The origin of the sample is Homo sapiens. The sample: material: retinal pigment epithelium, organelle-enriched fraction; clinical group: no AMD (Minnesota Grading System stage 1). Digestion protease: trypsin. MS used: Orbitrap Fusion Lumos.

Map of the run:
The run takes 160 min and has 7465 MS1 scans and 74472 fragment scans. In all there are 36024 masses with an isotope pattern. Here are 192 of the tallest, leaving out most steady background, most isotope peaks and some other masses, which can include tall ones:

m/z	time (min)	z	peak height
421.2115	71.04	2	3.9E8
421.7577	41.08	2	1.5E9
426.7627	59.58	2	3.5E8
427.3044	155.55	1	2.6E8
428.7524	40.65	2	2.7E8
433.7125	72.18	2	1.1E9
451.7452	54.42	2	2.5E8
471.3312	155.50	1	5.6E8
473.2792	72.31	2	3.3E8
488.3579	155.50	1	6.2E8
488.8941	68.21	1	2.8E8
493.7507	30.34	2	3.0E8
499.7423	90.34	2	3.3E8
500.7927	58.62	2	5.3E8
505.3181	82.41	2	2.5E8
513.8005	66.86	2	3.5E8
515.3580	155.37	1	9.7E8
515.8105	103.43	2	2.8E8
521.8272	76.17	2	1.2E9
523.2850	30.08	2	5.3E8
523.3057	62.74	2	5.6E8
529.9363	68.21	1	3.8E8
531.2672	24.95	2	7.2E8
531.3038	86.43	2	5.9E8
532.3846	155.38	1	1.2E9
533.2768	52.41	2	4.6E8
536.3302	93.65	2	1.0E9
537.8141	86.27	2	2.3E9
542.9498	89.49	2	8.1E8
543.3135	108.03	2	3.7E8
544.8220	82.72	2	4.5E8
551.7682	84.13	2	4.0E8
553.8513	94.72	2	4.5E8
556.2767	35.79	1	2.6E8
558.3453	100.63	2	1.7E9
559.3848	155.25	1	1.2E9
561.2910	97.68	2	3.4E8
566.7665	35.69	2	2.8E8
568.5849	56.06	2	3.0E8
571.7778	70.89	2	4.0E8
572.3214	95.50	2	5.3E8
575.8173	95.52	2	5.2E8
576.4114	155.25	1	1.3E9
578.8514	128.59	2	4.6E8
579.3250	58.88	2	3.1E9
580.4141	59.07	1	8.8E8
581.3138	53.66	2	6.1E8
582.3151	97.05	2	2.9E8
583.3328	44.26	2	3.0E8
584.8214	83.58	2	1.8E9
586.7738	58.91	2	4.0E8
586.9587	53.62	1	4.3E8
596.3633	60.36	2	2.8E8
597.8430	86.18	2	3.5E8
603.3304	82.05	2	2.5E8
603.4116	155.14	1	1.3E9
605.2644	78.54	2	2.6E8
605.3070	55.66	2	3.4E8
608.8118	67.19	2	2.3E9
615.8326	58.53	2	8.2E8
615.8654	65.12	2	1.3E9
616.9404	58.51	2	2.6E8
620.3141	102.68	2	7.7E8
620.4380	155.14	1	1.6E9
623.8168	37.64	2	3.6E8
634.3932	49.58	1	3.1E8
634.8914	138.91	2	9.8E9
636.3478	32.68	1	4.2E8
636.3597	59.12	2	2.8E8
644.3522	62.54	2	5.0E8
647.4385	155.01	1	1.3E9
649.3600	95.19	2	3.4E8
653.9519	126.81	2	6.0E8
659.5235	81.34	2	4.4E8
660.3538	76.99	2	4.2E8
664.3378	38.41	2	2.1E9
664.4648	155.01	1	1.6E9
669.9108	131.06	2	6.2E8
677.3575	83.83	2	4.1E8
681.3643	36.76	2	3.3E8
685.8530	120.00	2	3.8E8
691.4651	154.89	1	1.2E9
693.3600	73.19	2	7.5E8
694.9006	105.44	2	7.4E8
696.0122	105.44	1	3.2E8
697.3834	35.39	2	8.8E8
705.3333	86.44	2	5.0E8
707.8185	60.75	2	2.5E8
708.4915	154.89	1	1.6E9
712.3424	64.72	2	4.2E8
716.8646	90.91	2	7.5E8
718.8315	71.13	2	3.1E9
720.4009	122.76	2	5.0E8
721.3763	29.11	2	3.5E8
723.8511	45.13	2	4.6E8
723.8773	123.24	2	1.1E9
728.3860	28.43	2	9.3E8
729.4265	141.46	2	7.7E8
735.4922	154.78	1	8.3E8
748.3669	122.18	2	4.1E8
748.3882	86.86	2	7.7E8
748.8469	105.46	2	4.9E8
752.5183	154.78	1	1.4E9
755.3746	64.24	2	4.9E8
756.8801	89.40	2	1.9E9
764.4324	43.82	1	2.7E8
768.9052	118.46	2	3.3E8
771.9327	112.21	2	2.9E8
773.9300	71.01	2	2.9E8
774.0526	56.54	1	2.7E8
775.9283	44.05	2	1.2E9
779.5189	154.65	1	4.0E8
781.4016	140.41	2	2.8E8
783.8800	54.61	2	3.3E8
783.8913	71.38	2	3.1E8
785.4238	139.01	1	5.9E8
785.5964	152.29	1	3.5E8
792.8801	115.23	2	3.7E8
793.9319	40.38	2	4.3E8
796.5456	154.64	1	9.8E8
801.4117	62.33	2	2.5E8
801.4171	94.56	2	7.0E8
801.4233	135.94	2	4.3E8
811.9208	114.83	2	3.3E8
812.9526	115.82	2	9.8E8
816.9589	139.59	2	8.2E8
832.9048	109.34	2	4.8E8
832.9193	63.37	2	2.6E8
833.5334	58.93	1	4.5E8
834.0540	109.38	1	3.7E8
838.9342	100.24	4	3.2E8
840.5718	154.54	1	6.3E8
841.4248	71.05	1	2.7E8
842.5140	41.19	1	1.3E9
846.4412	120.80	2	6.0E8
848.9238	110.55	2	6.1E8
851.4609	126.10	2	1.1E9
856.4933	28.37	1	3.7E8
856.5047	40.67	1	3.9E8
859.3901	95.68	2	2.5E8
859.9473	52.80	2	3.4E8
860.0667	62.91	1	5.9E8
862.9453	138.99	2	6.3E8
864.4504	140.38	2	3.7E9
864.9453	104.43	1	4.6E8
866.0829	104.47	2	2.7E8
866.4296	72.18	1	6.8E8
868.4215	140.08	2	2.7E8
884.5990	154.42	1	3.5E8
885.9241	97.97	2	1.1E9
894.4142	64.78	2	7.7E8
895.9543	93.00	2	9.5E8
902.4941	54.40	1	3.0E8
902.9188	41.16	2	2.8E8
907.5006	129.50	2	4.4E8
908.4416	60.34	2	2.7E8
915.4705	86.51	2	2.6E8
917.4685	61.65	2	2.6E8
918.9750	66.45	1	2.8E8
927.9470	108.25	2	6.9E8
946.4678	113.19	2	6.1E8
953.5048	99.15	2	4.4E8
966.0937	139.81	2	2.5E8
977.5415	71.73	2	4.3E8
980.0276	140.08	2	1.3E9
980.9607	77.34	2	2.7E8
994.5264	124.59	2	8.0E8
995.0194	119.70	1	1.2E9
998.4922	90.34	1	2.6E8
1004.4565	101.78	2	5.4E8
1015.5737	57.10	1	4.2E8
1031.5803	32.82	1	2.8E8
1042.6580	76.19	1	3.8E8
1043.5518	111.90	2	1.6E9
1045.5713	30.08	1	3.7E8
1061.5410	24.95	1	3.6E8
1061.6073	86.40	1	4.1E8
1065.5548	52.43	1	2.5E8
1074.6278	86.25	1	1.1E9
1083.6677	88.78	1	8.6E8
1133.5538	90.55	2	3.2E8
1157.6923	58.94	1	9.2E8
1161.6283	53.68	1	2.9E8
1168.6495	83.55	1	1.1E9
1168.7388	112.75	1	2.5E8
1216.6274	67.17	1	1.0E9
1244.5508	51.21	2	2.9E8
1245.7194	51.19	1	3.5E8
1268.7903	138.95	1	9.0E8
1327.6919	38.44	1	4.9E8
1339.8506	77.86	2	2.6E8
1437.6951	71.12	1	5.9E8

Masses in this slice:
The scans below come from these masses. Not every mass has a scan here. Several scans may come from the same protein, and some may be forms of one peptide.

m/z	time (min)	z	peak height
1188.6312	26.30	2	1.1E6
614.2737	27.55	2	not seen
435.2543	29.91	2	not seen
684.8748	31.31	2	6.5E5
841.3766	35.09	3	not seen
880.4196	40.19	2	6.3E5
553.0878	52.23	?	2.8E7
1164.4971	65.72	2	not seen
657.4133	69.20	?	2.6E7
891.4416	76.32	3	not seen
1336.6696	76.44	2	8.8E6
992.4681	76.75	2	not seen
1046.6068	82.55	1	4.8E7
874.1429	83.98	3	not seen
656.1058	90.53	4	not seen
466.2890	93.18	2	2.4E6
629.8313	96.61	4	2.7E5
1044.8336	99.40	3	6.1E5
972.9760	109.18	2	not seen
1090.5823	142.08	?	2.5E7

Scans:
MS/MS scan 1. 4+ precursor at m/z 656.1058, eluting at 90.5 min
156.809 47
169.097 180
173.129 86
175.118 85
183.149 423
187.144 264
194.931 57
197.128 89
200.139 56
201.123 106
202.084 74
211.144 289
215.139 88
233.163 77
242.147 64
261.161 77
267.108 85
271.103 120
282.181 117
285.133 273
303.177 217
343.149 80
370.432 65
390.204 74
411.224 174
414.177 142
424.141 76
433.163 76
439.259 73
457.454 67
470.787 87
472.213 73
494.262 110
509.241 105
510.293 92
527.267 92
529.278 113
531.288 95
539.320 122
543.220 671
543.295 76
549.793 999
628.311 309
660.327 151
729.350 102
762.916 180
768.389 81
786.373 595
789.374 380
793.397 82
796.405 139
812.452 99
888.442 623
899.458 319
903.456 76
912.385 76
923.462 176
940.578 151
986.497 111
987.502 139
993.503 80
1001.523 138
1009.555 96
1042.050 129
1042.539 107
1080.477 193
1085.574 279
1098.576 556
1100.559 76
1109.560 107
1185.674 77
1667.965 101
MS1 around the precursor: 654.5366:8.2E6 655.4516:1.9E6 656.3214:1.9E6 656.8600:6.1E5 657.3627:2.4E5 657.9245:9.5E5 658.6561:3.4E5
What each peak is: 529.278 y5 | 729.350 y7 | 786.373 y8 | 899.458 y9 | 1042.050 y22^2+ | 1098.576 y23^2+ | 169.097 b2 | 539.320 b6 | 762.916 b17^2+ | 812.452 b18^2+
Peptide: APVSALPLAPN[Deamidated]HLGGGAVVLGAESHASK
Posterior probability: 0.70
Source protein: Syntaxin-5 (STX5, Q13190), if the peptide is right

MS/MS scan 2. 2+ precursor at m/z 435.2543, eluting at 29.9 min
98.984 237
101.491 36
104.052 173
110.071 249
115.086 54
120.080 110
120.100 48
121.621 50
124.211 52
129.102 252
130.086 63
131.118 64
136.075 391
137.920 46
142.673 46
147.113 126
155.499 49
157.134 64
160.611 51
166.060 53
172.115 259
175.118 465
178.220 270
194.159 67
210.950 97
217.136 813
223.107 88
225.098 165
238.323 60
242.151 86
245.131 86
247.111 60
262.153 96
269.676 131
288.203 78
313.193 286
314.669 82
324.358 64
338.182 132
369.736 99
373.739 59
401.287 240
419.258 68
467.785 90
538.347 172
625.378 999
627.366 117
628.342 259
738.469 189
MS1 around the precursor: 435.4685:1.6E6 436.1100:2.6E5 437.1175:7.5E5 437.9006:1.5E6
What each peak is: 175.118 y1 | 288.203 y2 | 401.287 y3 | 538.347 y4 | 269.676 y4^2+ | 625.378 y5 | 313.193 y5^2+ | 738.469 y6 | 369.736 y6^2+ | 245.131 b2 | 217.136 a2 | 225.098 SH internal | 338.182 ISH internal | 104.052 imm(M) | 110.071 imm(H)
Peptide: MISHIIR
Posterior probability: 0.99
Source protein: Ras-specific guanine nucleotide-releasing factor 2 (RASGRF2, O14827) (or a close relative)

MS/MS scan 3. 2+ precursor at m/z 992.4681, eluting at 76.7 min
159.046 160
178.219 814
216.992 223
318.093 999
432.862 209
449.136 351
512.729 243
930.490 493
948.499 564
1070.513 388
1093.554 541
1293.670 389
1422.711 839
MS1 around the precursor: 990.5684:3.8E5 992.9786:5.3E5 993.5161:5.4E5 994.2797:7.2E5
What each peak is: 930.490 y8 | 1093.554 y9 | 1293.670 y11 | 1422.711 y12 | 318.093 b3 | 449.136 b4
Peptide: SDDMIETVYNDRGEIVK
Posterior probability: 0.90
Source protein: Rho guanine nucleotide exchange factor 10 (ARHGEF10, O15013)

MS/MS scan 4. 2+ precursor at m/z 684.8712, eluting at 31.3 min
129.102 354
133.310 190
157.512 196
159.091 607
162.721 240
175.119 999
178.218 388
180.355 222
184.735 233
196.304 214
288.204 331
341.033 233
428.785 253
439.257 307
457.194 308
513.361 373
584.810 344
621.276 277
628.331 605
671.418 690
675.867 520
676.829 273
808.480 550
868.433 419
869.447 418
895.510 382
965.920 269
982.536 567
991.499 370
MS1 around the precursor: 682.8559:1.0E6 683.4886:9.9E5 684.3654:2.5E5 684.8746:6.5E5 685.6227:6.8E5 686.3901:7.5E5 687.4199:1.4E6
What each peak is: 175.119 y1 | 671.418 y6 | 808.480 y7 | 895.510 y8 | 982.536 y9 | 584.810 y10^2+ | 628.331 y11^2+ | 439.257 y8-H2O^2+ | 675.867 parent-H2O^2+ | 159.091 imm(W)
Peptide: LSWSSHGTPLKR
Posterior probability: 0.99
Source protein: Ubiquitin carboxyl-terminal hydrolase 30 (USP30, Q70CQ3)

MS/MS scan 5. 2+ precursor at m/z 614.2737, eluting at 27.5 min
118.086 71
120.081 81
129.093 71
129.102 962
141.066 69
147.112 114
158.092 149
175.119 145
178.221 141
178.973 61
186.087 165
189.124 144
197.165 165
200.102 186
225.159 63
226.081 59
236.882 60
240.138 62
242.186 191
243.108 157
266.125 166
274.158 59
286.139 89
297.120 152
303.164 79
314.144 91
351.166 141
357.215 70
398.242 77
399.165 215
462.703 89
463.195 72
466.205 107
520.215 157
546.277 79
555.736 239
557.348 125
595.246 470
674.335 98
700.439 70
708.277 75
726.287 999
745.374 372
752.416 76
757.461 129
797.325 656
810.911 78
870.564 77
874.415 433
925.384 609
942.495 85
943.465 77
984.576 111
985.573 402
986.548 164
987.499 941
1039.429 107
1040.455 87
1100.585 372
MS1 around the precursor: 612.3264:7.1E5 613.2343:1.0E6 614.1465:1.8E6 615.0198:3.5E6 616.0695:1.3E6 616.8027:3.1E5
What each peak is: 118.086 y1 | 189.124 y2 | 303.164 y3 | 266.125 b2 | 466.205 b4 | 595.246 b5 | 726.287 b6 | 797.325 b7 | 399.165 b7^2+ | 925.384 b8 | 463.195 b8^2+ | 1039.429 b9 | 520.215 b9^2+ | 555.736 b10^2+ | 286.139 y3-NH3 | 708.277 b6-H2O | 314.144 AQN internal
Peptide: HQEAEMAQNAV
Posterior probability: 0.99
Source protein: Catenin beta-1 (CTNNB1, P35222)

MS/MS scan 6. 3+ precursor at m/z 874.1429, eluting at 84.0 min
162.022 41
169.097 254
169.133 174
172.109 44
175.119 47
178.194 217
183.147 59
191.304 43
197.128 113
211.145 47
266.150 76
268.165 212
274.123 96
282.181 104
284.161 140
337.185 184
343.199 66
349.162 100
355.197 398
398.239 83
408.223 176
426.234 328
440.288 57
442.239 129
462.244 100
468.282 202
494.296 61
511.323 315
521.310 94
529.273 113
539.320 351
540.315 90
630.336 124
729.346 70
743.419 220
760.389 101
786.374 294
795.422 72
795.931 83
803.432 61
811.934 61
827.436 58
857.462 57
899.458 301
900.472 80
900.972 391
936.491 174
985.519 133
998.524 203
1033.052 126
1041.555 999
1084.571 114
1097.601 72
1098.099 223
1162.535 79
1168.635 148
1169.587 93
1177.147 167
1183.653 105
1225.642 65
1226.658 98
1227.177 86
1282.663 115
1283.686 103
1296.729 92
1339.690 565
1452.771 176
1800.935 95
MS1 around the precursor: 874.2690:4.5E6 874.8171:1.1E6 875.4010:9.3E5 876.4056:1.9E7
What each peak is: 442.239 y4 | 529.273 y5 | 729.346 y7 | 786.374 y8 | 899.458 y9 | 998.524 y10 | 1097.601 y11 | 1225.642 y13 | 1282.663 y14 | 1339.690 y15 | 795.422 y17^2+ | 1800.935 y19 | 900.972 y19^2+ | 936.491 y20^2+ | 1041.555 y22^2+ | 1098.099 y23^2+ | 1177.147 y25^2+ | 1226.658 y26^2+ | 169.097 b2 | 268.165 b3 | 355.197 b4 | 426.234 b5 | 539.320 b6 | 1168.635 b12 | 1033.052 y22-NH3^2+ | 337.185 b4-H2O | 408.223 b5-H2O | 521.310 b6-H2O | 803.432 b18-NH3^2+ | 398.239 a5 | 511.323 a6 | 169.133 PV-CO internal | 183.147 LP-CO internal | 197.128 PV internal | 211.145 LP internal | 266.150 PVS-H2O internal | 282.181 ALP internal | 284.161 PVS internal | 349.162 PNH internal | 462.244 PNHL internal | 468.282 PVSAL internal | 630.336 PLAPNH internal
Peptide: APVSALPLAPNHLGGGAVVLGAESHASK
Posterior probability: 0.99
Source protein: Syntaxin-5 (STX5, Q13190)

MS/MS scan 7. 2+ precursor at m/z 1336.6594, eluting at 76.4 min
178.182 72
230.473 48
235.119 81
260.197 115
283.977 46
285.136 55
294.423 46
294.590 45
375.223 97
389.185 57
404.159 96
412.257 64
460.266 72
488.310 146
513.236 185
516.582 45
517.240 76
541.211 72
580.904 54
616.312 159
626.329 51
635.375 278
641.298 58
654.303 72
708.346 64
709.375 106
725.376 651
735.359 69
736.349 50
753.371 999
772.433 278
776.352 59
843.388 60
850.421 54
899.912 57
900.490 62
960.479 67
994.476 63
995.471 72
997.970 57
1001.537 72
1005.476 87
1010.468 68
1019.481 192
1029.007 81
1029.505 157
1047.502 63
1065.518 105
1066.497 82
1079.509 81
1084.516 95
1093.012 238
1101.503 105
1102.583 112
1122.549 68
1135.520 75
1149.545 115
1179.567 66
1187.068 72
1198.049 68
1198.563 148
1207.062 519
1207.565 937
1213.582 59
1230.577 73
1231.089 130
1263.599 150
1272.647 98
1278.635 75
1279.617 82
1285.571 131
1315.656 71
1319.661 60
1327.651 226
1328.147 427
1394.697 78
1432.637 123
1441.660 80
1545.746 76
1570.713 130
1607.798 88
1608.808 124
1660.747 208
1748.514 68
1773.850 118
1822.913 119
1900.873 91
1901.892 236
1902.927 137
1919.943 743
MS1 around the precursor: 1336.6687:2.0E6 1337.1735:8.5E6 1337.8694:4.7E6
What each peak is: 260.197 y2 | 375.223 y3 | 488.310 y4 | 635.375 y5 | 772.433 y6 | 900.490 y7 | 1001.537 y8 | 1102.583 y9 | 1394.697 y11 | 1607.798 y14 | 1822.913 y17 | 1919.943 y18 | 960.479 y18^2+ | 1029.007 y19^2+ | 1187.068 y22^2+ | 1230.577 y23^2+ | 616.312 b6 | 753.371 b7 | 850.421 b8 | 994.476 b10 | 1065.518 b11 | 1122.549 b12 | 1179.567 b13 | 1278.635 b14 | 1570.713 b16 | 1900.873 b19 | 1019.481 b20^2+ | 1093.012 b21^2+ | 1149.545 b22^2+ | 1207.062 b23^2+ | 1263.599 b24^2+ | 1902.927 y18-NH3 | 735.359 b7-H2O | 736.349 b7-NH3 | 1047.502 b11-H2O | 1010.468 b20-H2O^2+ | 1084.516 b21-NH3^2+ | 1198.049 b23-H2O^2+ | 1198.563 b23-NH3^2+ | 725.376 a7 | 1327.651 parent-H2O^2+ | 1328.147 parent-NH3^2+ | 235.119 HP internal | 285.136 HF internal | 404.159 SGMQ internal | 995.471 b10 M+1 | 1029.505 y19^2+ M+1 | 1207.565 b23^2+ M+1 | 1231.089 y23^2+ M+1 | 1608.808 y14 M+1
Peptide: LVSGMQHPGSAGGVYETTQHFIDIK
Posterior probability: 0.99
Source protein: Protein ERGIC-53 (LMAN1, P49257)

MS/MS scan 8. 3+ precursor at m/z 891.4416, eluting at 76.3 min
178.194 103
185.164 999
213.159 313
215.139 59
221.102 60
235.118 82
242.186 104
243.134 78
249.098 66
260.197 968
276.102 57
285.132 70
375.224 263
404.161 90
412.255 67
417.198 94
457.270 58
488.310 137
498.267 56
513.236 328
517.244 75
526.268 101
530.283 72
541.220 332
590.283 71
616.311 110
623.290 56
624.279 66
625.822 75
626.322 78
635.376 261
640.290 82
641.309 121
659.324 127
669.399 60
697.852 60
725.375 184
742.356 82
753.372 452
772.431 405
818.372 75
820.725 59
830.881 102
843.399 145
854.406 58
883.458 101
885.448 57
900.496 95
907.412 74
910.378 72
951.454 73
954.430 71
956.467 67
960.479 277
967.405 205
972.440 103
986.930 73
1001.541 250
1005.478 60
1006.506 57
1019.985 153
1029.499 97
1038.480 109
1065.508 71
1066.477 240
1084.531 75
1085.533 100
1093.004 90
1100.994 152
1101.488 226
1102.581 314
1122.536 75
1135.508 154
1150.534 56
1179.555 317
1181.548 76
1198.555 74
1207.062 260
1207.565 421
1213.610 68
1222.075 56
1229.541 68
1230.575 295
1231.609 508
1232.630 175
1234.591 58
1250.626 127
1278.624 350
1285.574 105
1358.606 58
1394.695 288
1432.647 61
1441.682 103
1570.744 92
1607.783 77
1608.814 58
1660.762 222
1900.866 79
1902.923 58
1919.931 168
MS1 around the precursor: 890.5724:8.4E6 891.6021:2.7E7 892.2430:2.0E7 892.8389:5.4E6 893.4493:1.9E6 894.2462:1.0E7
The same neutral mass as scan 7, in a different charge state and at about the same time. Shared peaks include that scan's y7, y8, y9, y11, y14, y18, y18^2+ and y23^2+.
What each peak is: 260.197 y2 | 375.224 y3 | 488.310 y4 | 635.376 y5 | 772.431 y6 | 900.496 y7 | 1001.541 y8 | 1102.581 y9 | 1231.609 y10 | 1394.695 y11 | 697.852 y11^2+ | 1607.783 y14 | 883.458 y16^2+ | 1919.931 y18 | 960.479 y18^2+ | 1230.575 y23^2+ | 820.725 y23^3+ | 213.159 b2 | 616.311 b6 | 753.372 b7 | 1065.508 b11 | 1122.536 b12 | 1179.555 b13 | 590.283 b13^2+ | 1278.624 b14 | 1441.682 b15 | 1570.744 b16 | 1900.866 b19 | 1093.004 b21^2+ | 1207.062 b23^2+ | 242.186 y2-H2O | 1213.610 y10-H2O | 1902.923 y18-NH3 | 1019.985 y19-H2O^2+ | 1084.531 y20-NH3^2+ | 1222.075 y23-NH3^2+ | 417.198 b8-NH3^2+ | 1198.555 b23-NH3^2+ | 185.164 a2 | 725.375 a7 | 1250.626 a14 | 885.448 parent-H2O^3+ | 235.118 HP internal | 276.102 SGM internal | 285.132 HF internal | 404.161 SGMQ internal | 1207.565 b23^2+ M+1
Peptide: LVSGMQHPGSAGGVYETTQHFIDIK
Posterior probability: 0.99
Source protein: Protein ERGIC-53 (LMAN1, P49257)

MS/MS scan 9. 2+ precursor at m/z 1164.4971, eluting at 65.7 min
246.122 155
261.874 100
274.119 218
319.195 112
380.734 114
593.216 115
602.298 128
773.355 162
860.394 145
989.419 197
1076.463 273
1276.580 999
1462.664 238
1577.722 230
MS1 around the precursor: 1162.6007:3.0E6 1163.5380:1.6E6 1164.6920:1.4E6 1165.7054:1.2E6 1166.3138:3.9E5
What each peak is: 602.298 y4 | 773.355 y6 | 860.394 y7 | 989.419 y8 | 1076.463 y9 | 1276.580 y11 | 1462.664 y13 | 1577.722 y14 | 274.119 b2 | 246.122 a2
Peptide: SWSSDSTDSVISSESGNTYYR
Posterior probability: 0.90
Source protein: GTP-binding protein GEM (GEM, P55040)

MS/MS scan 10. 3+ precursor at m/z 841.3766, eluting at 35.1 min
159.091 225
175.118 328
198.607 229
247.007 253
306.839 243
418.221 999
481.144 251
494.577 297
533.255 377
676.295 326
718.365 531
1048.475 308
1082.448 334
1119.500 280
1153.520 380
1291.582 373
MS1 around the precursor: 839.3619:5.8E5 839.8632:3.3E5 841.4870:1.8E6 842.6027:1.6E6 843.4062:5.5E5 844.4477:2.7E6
What each peak is: 175.118 y1 | 418.221 y3 | 533.255 y4 | 718.365 y6 | 1048.475 y9 | 1119.500 y10 | 1291.582 y12 | 159.091 imm(W)
Peptide: KTEPSAWSQDTGDANTN[Deamidated]GKDWGR
Posterior probability: 0.90
Source protein: Protein LYRIC (MTDH, Q86UE4)

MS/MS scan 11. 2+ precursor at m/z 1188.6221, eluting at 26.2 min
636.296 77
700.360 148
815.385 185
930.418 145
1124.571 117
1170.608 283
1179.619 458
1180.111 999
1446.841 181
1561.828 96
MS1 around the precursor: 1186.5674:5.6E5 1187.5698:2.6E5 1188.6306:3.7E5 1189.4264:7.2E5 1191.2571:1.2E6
What each peak is: 700.360 y7 | 815.385 y8 | 930.418 y9 | 1124.571 y20^2+ | 1446.841 b12 | 1561.828 b13 | 1179.619 parent-H2O^2+ | 1180.111 parent-NH3^2+
Peptide: QRRPLRPQVVTDDDGQAPEAK
Posterior probability: 0.60
Source protein: Adipocyte plasma membrane-associated protein (APMAP, Q9HDC9), if the peptide is right

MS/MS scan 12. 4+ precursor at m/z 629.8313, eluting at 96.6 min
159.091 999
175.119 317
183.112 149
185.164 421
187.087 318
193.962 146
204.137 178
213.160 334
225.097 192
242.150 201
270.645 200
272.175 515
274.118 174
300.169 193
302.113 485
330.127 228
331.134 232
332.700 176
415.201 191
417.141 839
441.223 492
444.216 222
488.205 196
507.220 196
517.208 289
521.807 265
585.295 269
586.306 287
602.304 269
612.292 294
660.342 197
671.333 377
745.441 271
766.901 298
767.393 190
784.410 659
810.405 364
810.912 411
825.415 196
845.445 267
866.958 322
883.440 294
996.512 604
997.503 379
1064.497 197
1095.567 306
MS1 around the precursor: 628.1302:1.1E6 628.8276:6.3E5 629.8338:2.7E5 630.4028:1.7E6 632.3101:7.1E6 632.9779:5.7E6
What each peak is: 175.119 y1 | 441.223 y3 | 270.645 y4^2+ | 883.440 y7 | 996.512 y8 | 1095.567 y9 | 660.342 y11^2+ | 766.901 y13^2+ | 810.405 y14^2+ | 866.958 y15^2+ | 671.333 b6 | 784.410 b7 | 767.393 b7-NH3 | 810.912 y14^2+ M+1
Peptide: KLQEDGLLSNVSHVIVDEVHER
Posterior probability: 0.99
Source protein: ATP-dependent RNA helicase DHX29 (DHX29, Q7Z478)

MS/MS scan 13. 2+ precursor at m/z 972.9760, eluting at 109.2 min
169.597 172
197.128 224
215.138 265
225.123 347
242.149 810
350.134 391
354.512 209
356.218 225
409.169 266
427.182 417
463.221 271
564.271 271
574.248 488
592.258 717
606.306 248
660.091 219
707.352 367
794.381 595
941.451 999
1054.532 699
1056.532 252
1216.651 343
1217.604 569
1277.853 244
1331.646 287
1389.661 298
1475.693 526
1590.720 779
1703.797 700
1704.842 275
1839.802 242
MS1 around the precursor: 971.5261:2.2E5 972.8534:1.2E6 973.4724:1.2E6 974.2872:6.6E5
What each peak is: 606.306 y5 | 707.352 y6 | 794.381 y7 | 941.451 y8 | 1054.532 y9 | 1217.604 y10 | 1331.646 y11 | 1475.693 y13 | 1590.720 y14 | 1703.797 y15 | 242.149 b2 | 225.123 b2-NH3
Peptide: LQLDSGNYLFSTSAIC[Carbamidomethyl]R
Posterior probability: 0.99
Source protein: Methionine--tRNA ligase, cytoplasmic (MARS1, P56192)

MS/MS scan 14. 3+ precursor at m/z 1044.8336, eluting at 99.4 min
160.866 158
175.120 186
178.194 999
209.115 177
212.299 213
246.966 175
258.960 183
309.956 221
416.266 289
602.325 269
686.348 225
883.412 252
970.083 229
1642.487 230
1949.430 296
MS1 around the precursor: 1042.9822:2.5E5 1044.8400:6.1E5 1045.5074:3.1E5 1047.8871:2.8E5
What each peak is: none made
Peptide: none found

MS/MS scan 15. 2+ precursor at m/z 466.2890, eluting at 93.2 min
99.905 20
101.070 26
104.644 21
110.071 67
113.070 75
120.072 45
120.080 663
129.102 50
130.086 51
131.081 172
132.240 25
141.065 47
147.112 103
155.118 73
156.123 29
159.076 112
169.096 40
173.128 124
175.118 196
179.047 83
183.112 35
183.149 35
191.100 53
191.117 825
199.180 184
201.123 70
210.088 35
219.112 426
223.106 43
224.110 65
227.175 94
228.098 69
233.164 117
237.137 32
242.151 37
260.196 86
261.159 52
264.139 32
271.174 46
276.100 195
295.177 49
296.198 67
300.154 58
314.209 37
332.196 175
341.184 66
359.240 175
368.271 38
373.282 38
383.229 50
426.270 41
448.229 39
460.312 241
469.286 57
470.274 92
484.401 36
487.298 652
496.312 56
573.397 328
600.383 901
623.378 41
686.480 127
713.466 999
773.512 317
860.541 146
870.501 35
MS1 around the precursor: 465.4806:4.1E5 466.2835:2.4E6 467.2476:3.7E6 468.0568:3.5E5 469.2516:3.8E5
What each peak is: 175.118 y1 | 359.240 y3 | 487.298 y4 | 600.383 y5 | 713.466 y6 | 860.541 y7 | 219.112 b2 | 332.196 b3 | 271.174 y2-NH3 | 469.286 y4-H2O | 470.274 y4-NH3 | 191.117 a2 | 199.180 LL-CO internal | 227.175 LL internal | 233.164 FL-CO internal | 242.151 LQ internal | 261.159 FL internal | 426.270 LLQA internal | 101.070 imm(Q) | 120.080 imm(F)
Peptide: AFLLQALR
Posterior probability: 0.99
Source protein: LisH domain-containing protein ARMC9 (ARMC9, Q7Z3E5)

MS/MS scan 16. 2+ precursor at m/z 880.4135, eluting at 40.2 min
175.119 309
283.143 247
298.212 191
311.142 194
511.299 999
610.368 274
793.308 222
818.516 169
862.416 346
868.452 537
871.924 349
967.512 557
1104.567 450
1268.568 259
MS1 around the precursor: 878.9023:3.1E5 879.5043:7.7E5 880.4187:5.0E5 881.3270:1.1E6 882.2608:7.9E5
What each peak is: 175.119 y1 | 511.299 y5 | 610.368 y6 | 868.452 y8 | 967.512 y9 | 311.142 b2 | 793.308 b6 | 283.143 a2
Peptide: YFANC[Carbamidomethyl]HVEEVPPAAR
Posterior probability: 0.99
Source protein: Dehydrogenase/reductase SDR family member 13 (DHRS13, Q6UX07)

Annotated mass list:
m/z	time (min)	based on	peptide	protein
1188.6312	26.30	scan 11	QRRPLRPQVVTDDDGQAPEAK (uncertain)	APMAP, if the peptide is right
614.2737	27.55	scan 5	HQEAEMAQNAV	CTNNB1
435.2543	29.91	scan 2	MISHIIR	RASGRF2 (or a close relative)
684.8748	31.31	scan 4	LSWSSHGTPLKR	USP30
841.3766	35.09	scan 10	KTEPSAWSQDTGDANTN[Deamidated]GKDWGR	MTDH
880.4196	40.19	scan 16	YFANC[Carbamidomethyl]HVEEVPPAAR	DHRS13
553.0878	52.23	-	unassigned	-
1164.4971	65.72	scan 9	SWSSDSTDSVISSESGNTYYR	GEM
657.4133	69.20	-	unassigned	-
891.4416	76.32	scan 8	LVSGMQHPGSAGGVYETTQHFIDIK	LMAN1
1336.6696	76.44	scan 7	LVSGMQHPGSAGGVYETTQHFIDIK	LMAN1
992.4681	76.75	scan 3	SDDMIETVYNDRGEIVK	ARHGEF10
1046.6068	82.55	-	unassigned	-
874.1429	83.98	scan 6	APVSALPLAPNHLGGGAVVLGAESHASK	STX5
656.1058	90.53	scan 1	APVSALPLAPN[Deamidated]HLGGGAVVLGAESHASK (uncertain)	STX5, if the peptide is right
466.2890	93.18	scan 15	AFLLQALR	ARMC9
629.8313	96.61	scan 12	KLQEDGLLSNVSHVIVDEVHER	DHX29
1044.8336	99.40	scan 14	unassigned	-
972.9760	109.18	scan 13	LQLDSGNYLFSTSAIC[Carbamidomethyl]R	MARS1
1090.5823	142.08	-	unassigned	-